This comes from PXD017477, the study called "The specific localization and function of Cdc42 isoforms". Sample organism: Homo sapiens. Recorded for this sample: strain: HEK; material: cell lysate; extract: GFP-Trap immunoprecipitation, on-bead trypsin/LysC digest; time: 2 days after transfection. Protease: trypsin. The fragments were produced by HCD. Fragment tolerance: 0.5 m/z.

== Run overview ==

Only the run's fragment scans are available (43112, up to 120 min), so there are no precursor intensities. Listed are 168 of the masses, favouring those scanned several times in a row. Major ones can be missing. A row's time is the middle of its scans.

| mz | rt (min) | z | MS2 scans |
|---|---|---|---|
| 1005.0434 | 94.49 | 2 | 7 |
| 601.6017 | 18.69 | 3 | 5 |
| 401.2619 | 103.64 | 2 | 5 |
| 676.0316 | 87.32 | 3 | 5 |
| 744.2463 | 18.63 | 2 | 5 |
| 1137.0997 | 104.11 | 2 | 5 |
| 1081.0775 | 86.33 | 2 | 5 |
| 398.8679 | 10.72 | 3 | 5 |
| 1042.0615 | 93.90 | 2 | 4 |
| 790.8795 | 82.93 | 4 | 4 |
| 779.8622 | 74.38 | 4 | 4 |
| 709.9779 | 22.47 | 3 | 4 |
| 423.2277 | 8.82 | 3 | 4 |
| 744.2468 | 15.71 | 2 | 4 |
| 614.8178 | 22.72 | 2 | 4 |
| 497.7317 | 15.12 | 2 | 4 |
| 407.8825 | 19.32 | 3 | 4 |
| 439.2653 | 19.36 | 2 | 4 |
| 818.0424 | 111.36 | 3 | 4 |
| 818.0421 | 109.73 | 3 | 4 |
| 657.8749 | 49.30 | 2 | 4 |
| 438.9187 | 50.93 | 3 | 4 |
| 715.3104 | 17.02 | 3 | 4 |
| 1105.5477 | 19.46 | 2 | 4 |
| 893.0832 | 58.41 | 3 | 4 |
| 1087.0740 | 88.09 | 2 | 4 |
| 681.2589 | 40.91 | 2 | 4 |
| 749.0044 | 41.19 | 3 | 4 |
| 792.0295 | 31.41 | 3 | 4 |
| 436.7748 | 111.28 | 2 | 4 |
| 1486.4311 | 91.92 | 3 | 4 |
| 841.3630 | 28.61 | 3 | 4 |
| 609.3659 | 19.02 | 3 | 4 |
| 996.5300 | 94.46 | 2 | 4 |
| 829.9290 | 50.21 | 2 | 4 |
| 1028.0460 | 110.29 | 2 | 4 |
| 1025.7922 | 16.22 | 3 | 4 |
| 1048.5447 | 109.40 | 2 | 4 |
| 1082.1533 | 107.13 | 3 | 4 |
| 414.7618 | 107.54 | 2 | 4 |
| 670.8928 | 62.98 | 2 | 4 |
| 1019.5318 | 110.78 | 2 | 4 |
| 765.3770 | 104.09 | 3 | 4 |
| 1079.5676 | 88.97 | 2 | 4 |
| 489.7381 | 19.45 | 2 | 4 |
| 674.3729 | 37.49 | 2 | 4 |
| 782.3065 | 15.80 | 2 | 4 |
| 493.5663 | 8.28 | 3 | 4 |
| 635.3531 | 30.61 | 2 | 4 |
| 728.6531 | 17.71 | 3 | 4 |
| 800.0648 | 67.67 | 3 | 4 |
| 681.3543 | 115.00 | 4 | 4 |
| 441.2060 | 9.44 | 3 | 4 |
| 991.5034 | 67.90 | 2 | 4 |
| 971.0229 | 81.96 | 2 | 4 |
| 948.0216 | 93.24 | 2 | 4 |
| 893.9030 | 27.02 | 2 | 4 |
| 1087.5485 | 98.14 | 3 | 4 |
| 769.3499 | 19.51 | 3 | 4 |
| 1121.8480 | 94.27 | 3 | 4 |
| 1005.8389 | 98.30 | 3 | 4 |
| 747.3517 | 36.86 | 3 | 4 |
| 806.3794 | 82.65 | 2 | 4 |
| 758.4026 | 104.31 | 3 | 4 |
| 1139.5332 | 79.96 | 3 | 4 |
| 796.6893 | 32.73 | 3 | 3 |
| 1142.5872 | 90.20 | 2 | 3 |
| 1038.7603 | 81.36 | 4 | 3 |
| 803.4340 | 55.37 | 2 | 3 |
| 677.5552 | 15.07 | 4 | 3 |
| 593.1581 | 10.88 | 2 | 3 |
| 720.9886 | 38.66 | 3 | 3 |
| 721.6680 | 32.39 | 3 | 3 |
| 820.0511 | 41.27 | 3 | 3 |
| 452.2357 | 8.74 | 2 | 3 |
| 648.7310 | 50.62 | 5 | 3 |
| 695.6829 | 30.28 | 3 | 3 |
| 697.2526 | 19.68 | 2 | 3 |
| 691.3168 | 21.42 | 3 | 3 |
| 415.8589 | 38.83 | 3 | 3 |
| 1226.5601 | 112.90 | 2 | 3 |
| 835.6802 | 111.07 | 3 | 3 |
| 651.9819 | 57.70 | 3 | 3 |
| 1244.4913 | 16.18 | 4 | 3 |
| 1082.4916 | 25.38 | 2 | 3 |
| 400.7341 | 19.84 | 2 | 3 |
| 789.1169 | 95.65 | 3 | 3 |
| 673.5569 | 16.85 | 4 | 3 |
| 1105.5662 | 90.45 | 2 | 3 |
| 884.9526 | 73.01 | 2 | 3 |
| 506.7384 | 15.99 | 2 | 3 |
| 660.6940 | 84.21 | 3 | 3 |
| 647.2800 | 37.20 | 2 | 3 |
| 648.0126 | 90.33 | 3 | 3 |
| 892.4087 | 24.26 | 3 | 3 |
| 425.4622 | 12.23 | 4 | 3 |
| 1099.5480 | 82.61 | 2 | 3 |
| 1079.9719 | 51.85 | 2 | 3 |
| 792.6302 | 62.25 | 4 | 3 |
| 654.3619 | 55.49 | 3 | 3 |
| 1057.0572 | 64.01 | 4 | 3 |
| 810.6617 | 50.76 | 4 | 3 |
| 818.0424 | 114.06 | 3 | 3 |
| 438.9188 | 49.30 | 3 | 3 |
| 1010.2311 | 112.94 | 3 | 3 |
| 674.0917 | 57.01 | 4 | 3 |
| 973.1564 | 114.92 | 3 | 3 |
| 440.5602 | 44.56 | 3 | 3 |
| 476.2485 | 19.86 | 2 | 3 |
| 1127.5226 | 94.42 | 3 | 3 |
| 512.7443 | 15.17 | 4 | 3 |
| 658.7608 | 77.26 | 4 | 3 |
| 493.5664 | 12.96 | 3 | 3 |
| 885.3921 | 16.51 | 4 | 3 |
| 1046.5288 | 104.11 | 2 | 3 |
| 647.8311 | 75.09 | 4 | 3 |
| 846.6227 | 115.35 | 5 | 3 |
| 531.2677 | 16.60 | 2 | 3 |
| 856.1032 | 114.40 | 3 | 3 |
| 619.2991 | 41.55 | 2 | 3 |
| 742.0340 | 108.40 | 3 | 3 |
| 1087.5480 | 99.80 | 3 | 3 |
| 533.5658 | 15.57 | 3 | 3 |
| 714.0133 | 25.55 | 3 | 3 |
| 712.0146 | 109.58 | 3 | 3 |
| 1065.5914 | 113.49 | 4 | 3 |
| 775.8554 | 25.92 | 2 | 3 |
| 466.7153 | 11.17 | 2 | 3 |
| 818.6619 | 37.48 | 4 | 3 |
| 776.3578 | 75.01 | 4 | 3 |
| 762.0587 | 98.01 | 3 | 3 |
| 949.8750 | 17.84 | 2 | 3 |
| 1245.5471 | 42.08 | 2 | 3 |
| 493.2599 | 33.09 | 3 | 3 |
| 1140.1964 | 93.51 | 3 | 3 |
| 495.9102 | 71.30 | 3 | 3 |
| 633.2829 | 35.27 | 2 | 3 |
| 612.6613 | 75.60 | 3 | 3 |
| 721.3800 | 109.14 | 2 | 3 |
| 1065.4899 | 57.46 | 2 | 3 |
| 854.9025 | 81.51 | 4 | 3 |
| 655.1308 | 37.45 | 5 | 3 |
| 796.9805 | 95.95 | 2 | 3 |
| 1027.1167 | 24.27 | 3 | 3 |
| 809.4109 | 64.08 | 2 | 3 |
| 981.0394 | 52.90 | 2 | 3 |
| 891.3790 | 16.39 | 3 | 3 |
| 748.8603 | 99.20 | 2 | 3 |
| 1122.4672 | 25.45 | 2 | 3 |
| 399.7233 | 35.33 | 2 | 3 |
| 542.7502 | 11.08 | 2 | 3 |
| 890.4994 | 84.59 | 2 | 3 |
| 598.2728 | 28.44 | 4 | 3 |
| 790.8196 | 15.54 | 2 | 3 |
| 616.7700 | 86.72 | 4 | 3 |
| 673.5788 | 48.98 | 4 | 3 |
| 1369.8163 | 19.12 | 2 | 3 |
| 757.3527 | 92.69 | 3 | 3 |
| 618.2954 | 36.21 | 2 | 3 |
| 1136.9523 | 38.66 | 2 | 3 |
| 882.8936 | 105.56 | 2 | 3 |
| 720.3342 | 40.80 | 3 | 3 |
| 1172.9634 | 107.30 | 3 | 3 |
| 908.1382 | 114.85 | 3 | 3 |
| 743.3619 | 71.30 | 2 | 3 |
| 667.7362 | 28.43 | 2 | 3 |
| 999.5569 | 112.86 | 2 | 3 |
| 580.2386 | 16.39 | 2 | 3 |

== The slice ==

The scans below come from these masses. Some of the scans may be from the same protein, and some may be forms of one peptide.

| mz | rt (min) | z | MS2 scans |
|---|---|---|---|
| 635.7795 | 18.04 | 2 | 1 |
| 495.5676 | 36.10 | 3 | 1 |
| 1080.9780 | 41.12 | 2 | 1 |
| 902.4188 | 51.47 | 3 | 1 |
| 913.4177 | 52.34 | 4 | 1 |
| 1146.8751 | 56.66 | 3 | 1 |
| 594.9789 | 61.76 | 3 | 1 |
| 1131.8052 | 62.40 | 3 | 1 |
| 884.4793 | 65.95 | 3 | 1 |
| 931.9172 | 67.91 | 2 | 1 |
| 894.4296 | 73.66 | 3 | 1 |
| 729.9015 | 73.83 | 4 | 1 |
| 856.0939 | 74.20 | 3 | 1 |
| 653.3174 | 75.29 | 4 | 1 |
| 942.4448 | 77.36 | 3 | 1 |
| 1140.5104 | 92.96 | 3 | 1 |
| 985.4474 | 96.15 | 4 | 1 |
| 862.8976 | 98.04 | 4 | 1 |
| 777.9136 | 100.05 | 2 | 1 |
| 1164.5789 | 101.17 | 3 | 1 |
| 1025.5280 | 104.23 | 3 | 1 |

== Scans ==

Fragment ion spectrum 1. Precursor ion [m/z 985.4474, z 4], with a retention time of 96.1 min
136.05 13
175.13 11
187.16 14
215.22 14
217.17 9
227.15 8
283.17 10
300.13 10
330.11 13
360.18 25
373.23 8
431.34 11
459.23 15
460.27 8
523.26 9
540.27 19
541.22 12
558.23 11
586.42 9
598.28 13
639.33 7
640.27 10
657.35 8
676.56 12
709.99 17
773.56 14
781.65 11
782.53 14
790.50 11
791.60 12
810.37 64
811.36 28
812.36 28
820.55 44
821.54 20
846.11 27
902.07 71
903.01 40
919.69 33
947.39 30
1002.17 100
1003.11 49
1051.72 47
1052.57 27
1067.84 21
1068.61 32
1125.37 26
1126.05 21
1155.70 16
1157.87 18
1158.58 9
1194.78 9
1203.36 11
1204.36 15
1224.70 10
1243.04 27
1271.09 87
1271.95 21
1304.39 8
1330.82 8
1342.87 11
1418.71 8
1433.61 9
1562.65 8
Best candidate: LTDFGAARELEDDEQFVSLYGTEEYLHPDMYER
Estimated probability: 99%
Alternatives: none
From: Serine/threonine-protein kinase TBK1 (TBK1, Q9UHD2)
Ion assignments: 136.05 imm. Y; 175.13 y1; 187.16 a2; 215.22 b2; 330.11 b3; 459.23 b4-H2O; 598.28 y4; 810.37 y6; 811.36 y6 iso1; 820.55 y13^2; 846.11 b15^2; 902.07 y14^2; 919.69 b16^2; 947.39 y7; 1002.17 y16^2; 1051.72 y17^2; 1068.61 b19^2; 1125.37 y18^2; 1158.58 b30^3; 1433.61 b13; 1562.65 b14

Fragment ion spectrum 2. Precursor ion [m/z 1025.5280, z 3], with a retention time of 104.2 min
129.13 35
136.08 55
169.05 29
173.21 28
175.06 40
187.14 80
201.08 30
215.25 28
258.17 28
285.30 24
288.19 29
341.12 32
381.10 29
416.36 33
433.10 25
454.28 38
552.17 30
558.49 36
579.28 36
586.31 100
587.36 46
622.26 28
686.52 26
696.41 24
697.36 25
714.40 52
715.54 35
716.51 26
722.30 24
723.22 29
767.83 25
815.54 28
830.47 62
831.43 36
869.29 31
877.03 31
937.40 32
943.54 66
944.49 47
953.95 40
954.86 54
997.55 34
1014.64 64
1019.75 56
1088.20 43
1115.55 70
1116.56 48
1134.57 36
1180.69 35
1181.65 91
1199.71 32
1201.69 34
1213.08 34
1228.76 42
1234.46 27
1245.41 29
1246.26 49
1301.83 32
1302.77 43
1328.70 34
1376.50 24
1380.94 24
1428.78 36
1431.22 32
Best candidate: TLSGLLEWECKTDAVEALTALNHYQIR
Estimated probability: 90%
Alternatives: none
From: Heterogeneous nuclear ribonucleoprotein L-like (HNRNPLL, Q8WVV9)
Ion assignments: 136.08 imm. Y; 175.06 y1; 187.14 a2; 215.25 b2; 288.19 y2; 416.36 y3; 558.49 y9^2; 579.28 y4; 686.52 a7; 696.41 b7-H2O; 714.40 b7; 830.47 y6; 831.43 y6 iso1; 943.54 y7; 944.49 y7 iso1; 1014.64 y8; 1019.75 precursor-H2O^3; 1088.20 y19^2; 1115.55 y9; 1116.56 y9 iso1; 1228.76 y10; 1245.41 y21^2; 1428.78 y12; 1431.22 y25^2

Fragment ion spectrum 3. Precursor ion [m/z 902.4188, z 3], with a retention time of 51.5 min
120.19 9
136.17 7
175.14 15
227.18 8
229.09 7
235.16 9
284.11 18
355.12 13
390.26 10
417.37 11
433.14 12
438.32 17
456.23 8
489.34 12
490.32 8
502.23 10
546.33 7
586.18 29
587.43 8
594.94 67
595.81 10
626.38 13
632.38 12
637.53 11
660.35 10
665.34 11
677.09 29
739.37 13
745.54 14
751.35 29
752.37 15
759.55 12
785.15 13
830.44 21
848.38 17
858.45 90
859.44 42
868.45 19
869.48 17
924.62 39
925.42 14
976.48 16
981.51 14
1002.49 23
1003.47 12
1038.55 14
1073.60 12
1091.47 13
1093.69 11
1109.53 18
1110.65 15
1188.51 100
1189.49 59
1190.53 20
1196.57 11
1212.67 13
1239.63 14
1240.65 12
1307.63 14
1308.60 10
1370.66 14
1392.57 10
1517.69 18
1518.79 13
Best candidate: EDSRGSLIPEGATGFPDQGNTGENTR
Estimated probability: 99%
Alternatives: none
From: Dedicator of cytokinesis protein 11 (DOCK11, Q5JSL3)
Ion assignments: 120.19 imm. F; 175.14 y1; 227.18 b2-H2O; 390.26 y3; 502.23 y4-NH3; 546.33 y10^2; 594.94 y11^2; 632.38 b6; 759.55 b15^2; 830.44 a8 or y8-H2O; 848.38 y8; 858.45 b8; 859.44 b8 iso1; 924.62 y18^2; 976.48 y9; 1091.47 y10; 1109.53 y22^2; 1188.51 y11; 1189.49 y11 iso1; 1212.67 b12; 1370.66 b14; 1392.57 y13; 1517.69 b15; 1518.79 b15 iso1

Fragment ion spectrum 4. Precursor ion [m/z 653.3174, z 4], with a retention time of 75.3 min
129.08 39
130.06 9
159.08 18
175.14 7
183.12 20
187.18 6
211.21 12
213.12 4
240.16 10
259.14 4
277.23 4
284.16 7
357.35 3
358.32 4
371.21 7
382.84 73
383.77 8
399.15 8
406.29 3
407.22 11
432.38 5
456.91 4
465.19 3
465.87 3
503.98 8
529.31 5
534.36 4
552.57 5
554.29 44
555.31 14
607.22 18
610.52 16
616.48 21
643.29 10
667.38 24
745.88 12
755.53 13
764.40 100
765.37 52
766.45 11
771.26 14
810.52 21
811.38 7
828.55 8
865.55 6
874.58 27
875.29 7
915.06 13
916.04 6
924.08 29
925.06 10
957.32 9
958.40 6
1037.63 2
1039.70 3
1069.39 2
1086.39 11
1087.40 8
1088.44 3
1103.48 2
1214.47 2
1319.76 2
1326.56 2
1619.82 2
Best candidate: GGFHEDQWEKEFEKVPLFMSR[Methyl]
Estimated probability: 70%
Alternatives: none
From: Tetratricopeptide repeat protein 4 (TTC4, O95801), if the peptide is right
Ion assignments: 159.08 imm. W; 259.14 y2-NH3; 371.21 a4; 382.84 y6^2; 399.15 b4; 407.22 y3; 432.38 y7^2; 554.29 y4; 555.31 y4 iso1; 616.48 b15^3; 643.29 b6; 667.38 y5; 745.88 b12^2; 764.40 y6; 765.37 y6 iso1; 771.26 b7; 810.52 b13^2; 865.55 b14-H2O^2; 874.58 b14^2; 915.06 b15-H2O^2; 924.08 b15^2; 957.32 b8; 958.40 b8 iso1; 1069.39 b9-NH3; 1086.39 b9; 1087.40 b9 iso1; 1214.47 b10; 1326.56 b11-NH3; 1619.82 b13

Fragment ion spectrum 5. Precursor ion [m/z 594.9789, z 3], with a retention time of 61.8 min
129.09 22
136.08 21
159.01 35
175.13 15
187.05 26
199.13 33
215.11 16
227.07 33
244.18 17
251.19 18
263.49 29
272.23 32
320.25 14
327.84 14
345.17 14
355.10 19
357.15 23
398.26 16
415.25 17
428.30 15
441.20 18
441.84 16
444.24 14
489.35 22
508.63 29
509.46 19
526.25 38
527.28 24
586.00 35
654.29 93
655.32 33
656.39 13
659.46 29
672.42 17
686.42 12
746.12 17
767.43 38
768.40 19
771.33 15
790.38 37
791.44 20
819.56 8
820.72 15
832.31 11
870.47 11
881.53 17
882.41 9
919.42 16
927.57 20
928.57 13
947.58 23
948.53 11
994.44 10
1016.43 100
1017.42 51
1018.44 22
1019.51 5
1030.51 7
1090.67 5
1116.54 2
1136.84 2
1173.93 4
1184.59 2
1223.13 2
Best candidate: HLFQQLPEMAVQDVK
Estimated probability: 98%
Alternatives: none
From: Fanconi-associated nuclease 1 (FAN1, Q9Y2M0)
Ion assignments: 129.09 y1-H2O; 251.19 b2; 327.84 b5^2; 398.26 b3; 489.35 y4; 508.63 y9^2; 526.25 b4; 654.29 b5; 655.32 b5 iso1; 659.46 y6; 767.43 b6; 768.40 b6 iso1; 790.38 y7; 791.44 y7 iso1; 919.42 y8; 1016.43 y9; 1017.42 y9 iso1

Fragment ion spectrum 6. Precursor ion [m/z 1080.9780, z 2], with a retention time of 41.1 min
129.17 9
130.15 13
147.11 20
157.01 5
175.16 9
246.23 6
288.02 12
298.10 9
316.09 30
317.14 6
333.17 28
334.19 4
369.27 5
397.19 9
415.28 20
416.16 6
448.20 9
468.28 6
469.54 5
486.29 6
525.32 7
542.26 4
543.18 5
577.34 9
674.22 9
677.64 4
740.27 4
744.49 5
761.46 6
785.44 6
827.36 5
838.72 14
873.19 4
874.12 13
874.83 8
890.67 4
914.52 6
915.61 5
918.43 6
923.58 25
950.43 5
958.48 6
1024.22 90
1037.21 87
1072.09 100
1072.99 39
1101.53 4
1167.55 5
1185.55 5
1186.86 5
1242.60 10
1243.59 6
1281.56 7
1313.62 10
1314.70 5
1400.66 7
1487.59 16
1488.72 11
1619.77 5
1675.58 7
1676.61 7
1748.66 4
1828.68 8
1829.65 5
Best candidate: unassigned

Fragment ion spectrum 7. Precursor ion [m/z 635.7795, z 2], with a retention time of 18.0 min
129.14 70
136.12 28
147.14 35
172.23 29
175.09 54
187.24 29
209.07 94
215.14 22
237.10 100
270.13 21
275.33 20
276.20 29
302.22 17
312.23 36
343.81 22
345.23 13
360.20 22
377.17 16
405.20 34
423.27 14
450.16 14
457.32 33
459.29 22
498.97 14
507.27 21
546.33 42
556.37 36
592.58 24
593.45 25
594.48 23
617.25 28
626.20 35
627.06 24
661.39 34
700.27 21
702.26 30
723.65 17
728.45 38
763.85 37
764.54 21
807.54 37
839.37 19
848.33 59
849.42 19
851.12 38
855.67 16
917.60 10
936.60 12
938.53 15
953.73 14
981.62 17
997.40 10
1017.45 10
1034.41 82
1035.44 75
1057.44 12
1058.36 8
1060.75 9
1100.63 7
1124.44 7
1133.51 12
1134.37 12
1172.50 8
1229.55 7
Best candidate: HVWPEDCEQK
Estimated probability: 90%
Alternatives: none
From: Threonine synthase-like 1 (THNSL1, Q8IYQ7)
Ion assignments: 129.14 y1-H2O; 147.14 y1; 209.07 a2; 237.10 b2; 405.20 b3-H2O; 423.27 b3; 507.27 y4; 839.37 a7; 848.33 y7; 849.42 y7 iso1; 1034.41 y8; 1124.44 b9; 1133.51 y9

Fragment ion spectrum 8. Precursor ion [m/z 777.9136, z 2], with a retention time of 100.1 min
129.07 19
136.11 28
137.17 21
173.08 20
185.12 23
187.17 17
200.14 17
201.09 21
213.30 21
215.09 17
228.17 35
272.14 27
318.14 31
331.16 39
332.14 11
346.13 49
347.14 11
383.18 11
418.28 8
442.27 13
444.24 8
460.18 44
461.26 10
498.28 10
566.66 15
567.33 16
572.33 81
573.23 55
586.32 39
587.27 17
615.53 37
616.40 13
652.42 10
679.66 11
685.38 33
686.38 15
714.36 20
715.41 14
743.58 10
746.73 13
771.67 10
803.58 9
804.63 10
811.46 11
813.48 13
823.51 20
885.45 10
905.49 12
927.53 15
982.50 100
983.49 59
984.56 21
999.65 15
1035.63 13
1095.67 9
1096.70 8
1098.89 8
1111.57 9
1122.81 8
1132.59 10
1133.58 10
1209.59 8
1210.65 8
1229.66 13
Best candidate: [+42.0106]-SCINLPTVLPGSPSK
Estimated probability: 90%
Alternatives: none
From: Thymidine kinase, cytosolic (TK1, P04183)
Ion assignments: 129.07 y1-H2O; 215.09 b2-H2O; 318.14 a3; 331.16 y3; 346.13 b3; 418.28 y4; 460.18 b4; 461.26 b4 iso1; 572.33 y6; 685.38 y7; 686.38 y7 iso1; 885.45 y9; 982.50 y10; 1095.67 y11; 1209.59 y12

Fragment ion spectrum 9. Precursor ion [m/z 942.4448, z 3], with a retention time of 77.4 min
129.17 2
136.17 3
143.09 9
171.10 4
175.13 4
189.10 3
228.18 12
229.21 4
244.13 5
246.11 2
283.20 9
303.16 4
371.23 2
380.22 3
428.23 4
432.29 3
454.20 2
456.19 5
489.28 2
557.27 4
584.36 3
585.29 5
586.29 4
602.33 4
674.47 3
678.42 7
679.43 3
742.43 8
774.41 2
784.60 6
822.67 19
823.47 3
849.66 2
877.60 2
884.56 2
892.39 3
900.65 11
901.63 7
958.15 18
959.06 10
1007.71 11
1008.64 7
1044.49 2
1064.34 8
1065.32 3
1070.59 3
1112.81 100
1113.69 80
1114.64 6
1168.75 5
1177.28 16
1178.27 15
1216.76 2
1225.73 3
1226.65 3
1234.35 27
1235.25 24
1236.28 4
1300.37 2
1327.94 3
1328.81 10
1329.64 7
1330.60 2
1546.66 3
Best candidate: GIGMNEPLVDCEGYPRSDVDLYQVR
Estimated probability: 90%
Alternatives: none
From: 26S proteasome non-ATPase regulatory subunit 9 (PSMD9, O00233)
Ion assignments: 136.17 imm. Y; 143.09 a2; 171.10 b2; 175.13 y1; 228.18 b3; 283.20 y4^2; 584.36 b6-H2O; 585.29 b6-NH3; 602.33 b6; 674.47 y11^2; 678.42 y5; 679.43 y5 iso1; 784.60 y13^2; 892.39 y7; 900.65 y15^2; 958.15 y16^2; 1007.71 y17^2 or y8; 1064.34 y18^2; 1112.81 y19^2; 1177.28 y20^2; 1234.35 y21^2

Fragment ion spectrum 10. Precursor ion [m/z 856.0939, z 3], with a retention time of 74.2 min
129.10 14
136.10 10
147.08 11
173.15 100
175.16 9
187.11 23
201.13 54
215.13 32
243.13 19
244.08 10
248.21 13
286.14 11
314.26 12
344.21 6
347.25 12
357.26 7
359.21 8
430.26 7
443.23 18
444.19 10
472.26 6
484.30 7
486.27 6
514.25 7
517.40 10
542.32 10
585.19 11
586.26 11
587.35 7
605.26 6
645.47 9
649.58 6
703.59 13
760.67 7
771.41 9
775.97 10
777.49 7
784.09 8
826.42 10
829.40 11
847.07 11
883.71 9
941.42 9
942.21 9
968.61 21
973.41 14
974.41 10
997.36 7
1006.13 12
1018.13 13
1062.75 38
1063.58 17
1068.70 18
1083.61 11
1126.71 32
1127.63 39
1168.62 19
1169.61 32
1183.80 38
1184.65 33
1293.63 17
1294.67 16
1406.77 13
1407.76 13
Best candidate: TVLENEDDMLLFDEQEKGIVTK
Estimated probability: 99%
Alternatives: none
From: Fanconi-associated nuclease 1 (FAN1, Q9Y2M0)
Ion assignments: 129.10 y1-H2O; 147.08 y1; 173.15 a2; 201.13 b2; 248.21 y2; 286.14 a3; 314.26 b3; 347.25 y3; 443.23 b4; 517.40 y5; 645.47 y6; 760.67 y13^2; 826.42 y14^2; 883.71 y15^2; 941.42 y16^2; 1062.75 y18^2; 1126.71 y19^2; 1183.80 y20^2; 1293.63 y11; 1294.67 y11 iso1; 1406.77 y12; 1407.76 y12 iso1

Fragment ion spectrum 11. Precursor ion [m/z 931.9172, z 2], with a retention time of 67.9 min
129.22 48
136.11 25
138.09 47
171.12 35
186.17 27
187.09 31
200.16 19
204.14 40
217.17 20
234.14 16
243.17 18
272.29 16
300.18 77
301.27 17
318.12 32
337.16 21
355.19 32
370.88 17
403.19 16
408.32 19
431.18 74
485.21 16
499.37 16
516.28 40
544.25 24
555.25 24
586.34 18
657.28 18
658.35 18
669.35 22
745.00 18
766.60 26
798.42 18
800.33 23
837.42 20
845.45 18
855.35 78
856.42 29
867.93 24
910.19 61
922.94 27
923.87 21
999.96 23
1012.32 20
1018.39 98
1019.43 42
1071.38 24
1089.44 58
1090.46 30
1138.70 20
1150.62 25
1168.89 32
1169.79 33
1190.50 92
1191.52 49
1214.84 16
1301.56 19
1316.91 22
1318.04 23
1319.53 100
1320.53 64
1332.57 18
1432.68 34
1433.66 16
Best candidate: LGEMIETAYGENFACSK
Estimated probability: 90%
Alternatives: none
From: Threonine synthase-like 1 (THNSL1, Q8IYQ7)
Ion assignments: 136.11 imm. Y; 171.12 b2; 217.17 y2-NH3; 234.14 y2; 272.29 a3; 300.18 b3; 337.16 y3; 403.19 a4; 408.32 y4; 431.18 b4; 516.28 a5; 544.25 b5; 555.25 y5; 669.35 y6; 798.42 y7; 837.42 y8-H2O; 845.45 b8; 855.35 y8; 856.42 y8 iso1; 922.94 precursor-H2O^2; 1018.39 y9; 1019.43 y9 iso1; 1071.38 y10-H2O; 1089.44 y10; 1090.46 y10 iso1; 1190.50 y11; 1191.52 y11 iso1; 1301.56 y12-H2O; 1319.53 y12; 1320.53 y12 iso1; 1432.68 y13; 1433.66 y13 iso1

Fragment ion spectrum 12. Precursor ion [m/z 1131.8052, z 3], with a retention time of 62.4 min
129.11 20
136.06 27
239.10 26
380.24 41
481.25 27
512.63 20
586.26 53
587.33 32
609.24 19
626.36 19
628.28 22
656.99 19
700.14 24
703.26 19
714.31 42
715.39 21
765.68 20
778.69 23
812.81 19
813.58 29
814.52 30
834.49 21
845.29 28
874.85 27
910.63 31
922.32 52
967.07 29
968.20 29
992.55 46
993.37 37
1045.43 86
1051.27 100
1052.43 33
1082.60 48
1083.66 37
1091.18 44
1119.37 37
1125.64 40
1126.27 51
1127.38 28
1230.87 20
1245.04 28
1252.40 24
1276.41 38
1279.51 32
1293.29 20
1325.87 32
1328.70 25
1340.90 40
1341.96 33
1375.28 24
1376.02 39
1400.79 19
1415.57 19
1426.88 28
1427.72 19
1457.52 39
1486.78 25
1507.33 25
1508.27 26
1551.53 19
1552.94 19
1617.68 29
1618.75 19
Best candidate: unidentified

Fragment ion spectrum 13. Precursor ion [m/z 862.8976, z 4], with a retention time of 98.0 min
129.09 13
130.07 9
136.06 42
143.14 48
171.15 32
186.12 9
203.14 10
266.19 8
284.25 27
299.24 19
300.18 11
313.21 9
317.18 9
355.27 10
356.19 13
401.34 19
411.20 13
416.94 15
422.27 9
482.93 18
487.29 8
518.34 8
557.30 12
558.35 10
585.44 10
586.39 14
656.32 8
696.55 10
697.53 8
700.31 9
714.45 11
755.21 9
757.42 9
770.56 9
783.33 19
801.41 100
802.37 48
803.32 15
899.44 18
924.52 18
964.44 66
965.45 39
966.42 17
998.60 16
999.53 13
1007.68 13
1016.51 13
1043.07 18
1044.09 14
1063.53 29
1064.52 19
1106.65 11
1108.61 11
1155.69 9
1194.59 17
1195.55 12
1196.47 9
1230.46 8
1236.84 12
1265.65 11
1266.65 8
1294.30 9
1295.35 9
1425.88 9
Best candidate: AVQGMLDFDYVCSRDEPSVAAMVYPFTGDHK
Estimated probability: 90%
Alternatives: none
From: ATP-citrate synthase (ACLY, P53396)
Ion assignments: 129.09 y1-H2O; 136.06 imm. Y; 143.14 a2; 171.15 b2; 266.19 y2-H2O; 284.25 y2; 299.24 b3; 356.19 b4; 401.34 y7^2; 482.93 y8^2; 487.29 b5; 557.30 y5; 770.56 y21^3; 801.41 y7; 802.37 y7 iso1; 964.44 y8; 965.45 y8 iso1; 998.60 b18-H2O^2; 1007.68 b18^2; 1063.53 y9; 1064.52 y9 iso1; 1194.59 y10; 1195.55 y10 iso1; 1236.84 y22^2; 1265.65 y11; 1266.65 y11 iso1; 1294.30 y23^2

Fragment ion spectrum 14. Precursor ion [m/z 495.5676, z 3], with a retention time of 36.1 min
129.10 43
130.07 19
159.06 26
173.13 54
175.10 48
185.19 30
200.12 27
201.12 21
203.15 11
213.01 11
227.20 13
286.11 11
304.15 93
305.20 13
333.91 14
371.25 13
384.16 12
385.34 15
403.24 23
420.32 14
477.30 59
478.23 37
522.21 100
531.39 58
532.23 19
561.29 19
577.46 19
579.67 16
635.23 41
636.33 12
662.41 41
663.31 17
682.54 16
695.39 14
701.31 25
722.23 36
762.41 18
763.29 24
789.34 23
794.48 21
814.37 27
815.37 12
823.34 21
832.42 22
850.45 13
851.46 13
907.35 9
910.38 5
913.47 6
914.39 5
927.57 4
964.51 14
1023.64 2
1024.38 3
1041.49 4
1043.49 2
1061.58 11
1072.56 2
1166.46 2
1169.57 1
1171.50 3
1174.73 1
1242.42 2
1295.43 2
Best candidate: KPASFMTSICDER
Estimated probability: 90%
Alternatives: none
From: ATP-citrate synthase (ACLY, P53396)
Ion assignments: 175.10 y1; 286.11 y2-H2O; 304.15 y2; 384.16 b4; 403.24 y7-H2O^2; 522.21 y4; 531.39 b5; 532.23 b5 iso1; 635.23 y5; 636.33 y5 iso1; 662.41 b6; 663.31 b6 iso1; 722.23 y6; 763.29 b7; 823.34 y7; 832.42 b8-H2O; 850.45 b8; 1171.50 y10-NH3

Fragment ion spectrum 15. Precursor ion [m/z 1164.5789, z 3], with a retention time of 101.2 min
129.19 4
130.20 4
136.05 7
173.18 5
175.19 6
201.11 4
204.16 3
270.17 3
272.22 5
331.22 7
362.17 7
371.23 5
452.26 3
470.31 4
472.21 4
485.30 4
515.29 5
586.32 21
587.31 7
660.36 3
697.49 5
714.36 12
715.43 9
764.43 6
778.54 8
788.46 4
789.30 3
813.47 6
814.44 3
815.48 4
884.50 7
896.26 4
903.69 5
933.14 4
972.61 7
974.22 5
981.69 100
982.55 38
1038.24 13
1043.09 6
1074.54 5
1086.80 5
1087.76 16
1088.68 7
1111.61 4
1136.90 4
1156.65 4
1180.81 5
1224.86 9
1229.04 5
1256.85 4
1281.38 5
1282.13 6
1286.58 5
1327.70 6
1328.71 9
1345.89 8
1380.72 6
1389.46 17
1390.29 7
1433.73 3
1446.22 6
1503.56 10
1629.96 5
Best candidate: SISTVNLSENSSVVIPPPDYLECLSMGAAADRR
Estimated probability: 90%
Alternatives: none
From: BAR/IMD domain-containing adapter protein 2-like 1 (BAIAP2L1, Q9UHR4)
Ion assignments: 136.05 imm. Y; 173.18 a2; 175.19 y1; 201.11 b2; 270.17 b3-H2O; 331.22 y2; 371.23 b4-H2O; 470.31 b5-H2O; 778.54 y14^2; 884.50 y16^2; 933.14 y17^2; 981.69 y18^2; 1038.24 y19^2; 1087.76 y20^2; 1180.81 y22^2; 1281.38 y24^2; 1345.89 y25^2; 1389.46 y26^2

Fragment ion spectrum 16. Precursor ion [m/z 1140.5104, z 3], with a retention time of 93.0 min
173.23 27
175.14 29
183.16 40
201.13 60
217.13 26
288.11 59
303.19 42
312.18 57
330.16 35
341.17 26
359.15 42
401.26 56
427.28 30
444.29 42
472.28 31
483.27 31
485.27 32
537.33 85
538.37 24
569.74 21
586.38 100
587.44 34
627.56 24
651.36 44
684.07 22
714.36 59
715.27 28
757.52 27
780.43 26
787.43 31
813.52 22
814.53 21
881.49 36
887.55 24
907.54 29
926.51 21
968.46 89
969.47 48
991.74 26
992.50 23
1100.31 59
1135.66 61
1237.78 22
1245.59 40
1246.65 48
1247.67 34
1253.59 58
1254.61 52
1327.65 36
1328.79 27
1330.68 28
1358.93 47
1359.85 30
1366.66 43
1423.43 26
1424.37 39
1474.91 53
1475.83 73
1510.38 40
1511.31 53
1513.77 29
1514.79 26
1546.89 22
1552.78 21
Best candidate: LSEAACEDEDSASEGLGELFLDGLSTENPHGAR
Estimated probability: 90%
Alternatives: none
From: Tetratricopeptide repeat protein 4 (TTC4, O95801)
Ion assignments: 173.23 a2; 175.14 y1; 183.16 b2-H2O; 201.13 b2; 303.19 y3; 312.18 b3-H2O; 330.16 b3; 401.26 b4; 472.28 b5; 537.33 y5; 538.37 y5 iso1; 569.74 y11^2; 627.56 y12^2; 651.36 y6; 684.07 y13^2; 757.52 y14^2 or y22^3; 780.43 y7; 881.49 y8; 968.46 y9; 969.47 y9 iso1; 1100.31 y21^2; 1135.66 y22^2; 1253.59 y12; 1254.61 y12 iso1; 1358.93 y26^2; 1366.66 y13; 1423.43 y27^2; 1474.91 y28^2; 1510.38 y29^2; 1513.77 y14; 1514.79 y14 iso1

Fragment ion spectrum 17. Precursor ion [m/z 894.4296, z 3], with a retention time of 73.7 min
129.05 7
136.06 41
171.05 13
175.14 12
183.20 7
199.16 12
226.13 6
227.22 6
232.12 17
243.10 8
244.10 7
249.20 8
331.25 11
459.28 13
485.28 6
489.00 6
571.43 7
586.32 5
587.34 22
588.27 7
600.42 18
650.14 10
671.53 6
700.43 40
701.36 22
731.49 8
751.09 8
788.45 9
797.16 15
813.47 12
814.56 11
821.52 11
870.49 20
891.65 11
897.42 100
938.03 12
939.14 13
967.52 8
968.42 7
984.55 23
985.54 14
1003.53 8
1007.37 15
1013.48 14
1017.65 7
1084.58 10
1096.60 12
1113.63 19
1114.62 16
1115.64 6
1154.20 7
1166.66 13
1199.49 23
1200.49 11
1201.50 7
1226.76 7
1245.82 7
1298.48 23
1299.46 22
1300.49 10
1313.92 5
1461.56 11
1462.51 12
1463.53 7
Best candidate: none found

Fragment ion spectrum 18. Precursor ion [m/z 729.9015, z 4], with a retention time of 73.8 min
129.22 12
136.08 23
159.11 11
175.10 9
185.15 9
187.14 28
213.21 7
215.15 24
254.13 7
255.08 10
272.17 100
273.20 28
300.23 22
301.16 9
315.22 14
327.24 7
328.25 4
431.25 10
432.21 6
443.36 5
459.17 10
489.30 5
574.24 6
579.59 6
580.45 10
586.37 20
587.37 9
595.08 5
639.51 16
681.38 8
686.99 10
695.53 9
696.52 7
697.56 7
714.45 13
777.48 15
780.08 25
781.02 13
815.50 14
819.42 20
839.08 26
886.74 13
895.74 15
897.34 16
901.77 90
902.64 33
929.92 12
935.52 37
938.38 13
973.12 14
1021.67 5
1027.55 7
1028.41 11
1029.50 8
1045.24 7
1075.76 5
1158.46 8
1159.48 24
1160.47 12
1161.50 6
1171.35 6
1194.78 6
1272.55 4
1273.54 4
Best candidate: LTGMAFRVPTANVSVVDLTCRLEKPAK
Estimated probability: 90%
Alternatives: none
From: Glyceraldehyde-3-phosphate dehydrogenase (GAPDH, P04406)
Ion assignments: 187.14 a2; 215.15 b2; 254.13 b3-H2O; 272.17 b3; 315.22 y3; 443.36 y4; 681.38 y19^3; 686.99 y12^2; 714.45 b14-H2O^2 or y20^3; 777.48 b7; 780.08 y14^2; 815.50 y22^3; 839.08 y23^3; 886.74 y16^2; 901.77 y25^3; 935.52 y26^3; 1027.55 y9-H2O

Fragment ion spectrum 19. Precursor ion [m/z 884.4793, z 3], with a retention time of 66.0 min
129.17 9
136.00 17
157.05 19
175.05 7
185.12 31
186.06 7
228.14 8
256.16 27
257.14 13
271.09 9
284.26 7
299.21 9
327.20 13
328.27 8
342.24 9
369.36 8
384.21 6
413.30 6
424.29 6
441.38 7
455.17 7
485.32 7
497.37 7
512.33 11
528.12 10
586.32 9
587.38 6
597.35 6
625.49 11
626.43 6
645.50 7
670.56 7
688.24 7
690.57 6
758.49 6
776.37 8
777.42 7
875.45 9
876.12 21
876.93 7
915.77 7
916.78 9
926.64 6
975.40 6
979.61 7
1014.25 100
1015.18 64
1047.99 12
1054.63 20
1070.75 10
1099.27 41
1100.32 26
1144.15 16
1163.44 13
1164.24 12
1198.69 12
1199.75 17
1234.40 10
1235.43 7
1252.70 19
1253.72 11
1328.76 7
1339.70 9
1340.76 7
Best candidate: ALAAQGLPVSCTAESPTPQALATGIRK
Estimated probability: 90%
Alternatives: none
From: Uroporphyrinogen-III synthase (Mgu, P10746)
Ion assignments: 157.05 a2; 185.12 b2; 256.16 b3; 299.21 a4; 327.20 b4; 455.17 b5; 512.33 b6; 597.35 a7; 625.49 b7; 626.43 b7 iso1; 645.50 y6; 670.56 y13^2; 758.49 y7; 1014.25 y20^2; 1054.63 y10; 1070.75 y21^2; 1099.27 y22^2; 1163.44 y23^2; 1198.69 y24^2; 1234.40 y25^2; 1252.70 y12; 1253.72 y12 iso1; 1339.70 y13; 1340.76 y13 iso1

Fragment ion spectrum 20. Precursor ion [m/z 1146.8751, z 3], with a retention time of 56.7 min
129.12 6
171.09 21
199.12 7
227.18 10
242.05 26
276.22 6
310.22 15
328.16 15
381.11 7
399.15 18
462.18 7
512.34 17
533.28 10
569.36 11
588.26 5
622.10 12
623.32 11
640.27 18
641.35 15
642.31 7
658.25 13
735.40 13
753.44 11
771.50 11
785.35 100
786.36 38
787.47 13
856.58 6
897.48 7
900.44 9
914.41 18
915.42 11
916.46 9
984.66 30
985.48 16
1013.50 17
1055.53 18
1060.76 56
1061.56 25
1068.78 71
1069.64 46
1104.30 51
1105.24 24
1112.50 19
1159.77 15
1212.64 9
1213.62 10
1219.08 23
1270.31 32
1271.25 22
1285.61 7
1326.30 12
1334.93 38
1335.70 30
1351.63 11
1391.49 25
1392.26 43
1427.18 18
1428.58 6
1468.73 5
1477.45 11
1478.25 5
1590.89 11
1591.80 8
Best candidate: STAPETAIECTQAPAPASEDEKVVVEPPEGEEK
Estimated probability: 90%
Alternatives: none
From: Chromodomain-helicase-DNA-binding protein 4 (CHD4, Q14839)
Ion assignments: 129.12 y1-H2O; 171.09 b2-H2O; 242.05 b3-H2O; 276.22 y2; 462.18 y4; 640.27 b7-H2O; 658.25 b7; 753.44 b8-H2O; 771.50 b8; 785.35 y7; 786.36 y7 iso1; 897.48 y8-NH3; 900.44 b9 or y16^2; 914.41 y8; 915.42 y8 iso1; 984.66 y18^2; 1013.50 y9; 1060.76 y30^3; 1068.78 y20^2; 1104.30 y21^2; 1112.50 y10; 1213.62 b24^2; 1219.08 y23^2; 1270.31 y24^2; 1285.61 b13-H2O; 1334.93 y25^2; 1391.49 y26^2; 1468.73 y13; 1477.45 y28^2

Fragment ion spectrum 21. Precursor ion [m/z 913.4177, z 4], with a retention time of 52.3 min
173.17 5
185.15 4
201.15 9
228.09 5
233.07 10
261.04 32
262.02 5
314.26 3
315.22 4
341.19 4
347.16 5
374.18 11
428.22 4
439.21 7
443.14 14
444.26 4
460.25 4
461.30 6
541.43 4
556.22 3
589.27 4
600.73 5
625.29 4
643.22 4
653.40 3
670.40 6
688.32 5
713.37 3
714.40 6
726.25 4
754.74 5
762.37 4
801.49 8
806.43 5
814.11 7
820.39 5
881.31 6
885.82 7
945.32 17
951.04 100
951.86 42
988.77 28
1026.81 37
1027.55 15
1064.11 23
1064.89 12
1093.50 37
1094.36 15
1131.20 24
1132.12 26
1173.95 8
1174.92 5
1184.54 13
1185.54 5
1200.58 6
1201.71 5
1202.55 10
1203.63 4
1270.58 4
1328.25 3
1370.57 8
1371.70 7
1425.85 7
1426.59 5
Best candidate: MELSLNIPVNHGPQEESCGSSQLHENSGSPETSR
Estimated probability: 90%
Alternatives: none
From: Receptor-interacting serine/threonine-protein kinase 2 (RIPK2, O43353)
Ion assignments: 233.07 a2; 261.04 b2; 374.18 b3; 443.14 b4-H2O; 444.26 b4-H2O iso1; 461.30 b4; 589.27 y5; 600.73 y11^2; 653.40 b12^2; 670.40 b6-H2O; 688.32 b6; 801.49 b7; 820.39 y8; 951.04 y27^3; 988.77 y28^3; 1026.81 y29^3; 1093.50 y31^3 or b10-H2O; 1131.20 y32^3; 1173.95 y22^2 or y33^3; 1200.58 y11; 1201.71 y11 iso1; 1270.58 y24^2; 1425.85 y27^2

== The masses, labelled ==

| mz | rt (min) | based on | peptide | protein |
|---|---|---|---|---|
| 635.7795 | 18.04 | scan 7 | HVWPEDCEQK | THNSL1 |
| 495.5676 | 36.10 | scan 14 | KPASFMTSICDER | ACLY |
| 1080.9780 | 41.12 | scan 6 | not assigned | - |
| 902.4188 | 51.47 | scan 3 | EDSRGSLIPEGATGFPDQGNTGENTR | DOCK11 |
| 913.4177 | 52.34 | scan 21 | MELSLNIPVNHGPQEESCGSSQLHENSGSPETSR | RIPK2 |
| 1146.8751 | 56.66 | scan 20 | STAPETAIECTQAPAPASEDEKVVVEPPEGEEK | CHD4 |
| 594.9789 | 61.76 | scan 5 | HLFQQLPEMAVQDVK | FAN1 |
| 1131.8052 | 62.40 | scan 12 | not assigned | - |
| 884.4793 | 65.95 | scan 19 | ALAAQGLPVSCTAESPTPQALATGIRK | Mgu |
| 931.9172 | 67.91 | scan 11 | LGEMIETAYGENFACSK | THNSL1 |
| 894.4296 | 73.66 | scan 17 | not assigned | - |
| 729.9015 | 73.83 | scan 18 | LTGMAFRVPTANVSVVDLTCRLEKPAK | GAPDH |
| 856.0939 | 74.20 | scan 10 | TVLENEDDMLLFDEQEKGIVTK | FAN1 |
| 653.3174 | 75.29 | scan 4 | GGFHEDQWEKEFEKVPLFMSR[Methyl] (uncertain) | TTC4, if the peptide is right |
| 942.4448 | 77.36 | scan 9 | GIGMNEPLVDCEGYPRSDVDLYQVR | PSMD9 |
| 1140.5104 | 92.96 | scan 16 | LSEAACEDEDSASEGLGELFLDGLSTENPHGAR | TTC4 |
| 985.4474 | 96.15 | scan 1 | LTDFGAARELEDDEQFVSLYGTEEYLHPDMYER | TBK1 |
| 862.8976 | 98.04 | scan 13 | AVQGMLDFDYVCSRDEPSVAAMVYPFTGDHK | ACLY |
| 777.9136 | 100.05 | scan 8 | [+42.0106]-SCINLPTVLPGSPSK | TK1 |
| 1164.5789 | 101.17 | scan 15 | SISTVNLSENSSVVIPPPDYLECLSMGAAADRR | BAIAP2L1 |
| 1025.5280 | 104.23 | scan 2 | TLSGLLEWECKTDAVEALTALNHYQIR | HNRNPLL |

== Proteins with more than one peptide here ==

- Scans 5 and 10: 2 peptides of Fanconi-associated nuclease 1 (FAN1, Q9Y2M0). These scans cover residues 385-406 and 764-778 of its 1017 residues.
- Scans 7 and 11: 2 peptides of Threonine synthase-like 1 (THNSL1, Q8IYQ7). These scans cover residues 236-245 and 310-326 of its 743 residues.
- Scans 13 and 14: 2 peptides of ATP-citrate synthase (ACLY, P53396). These scans cover residues 508-538 and 836-848 of its 1101 residues.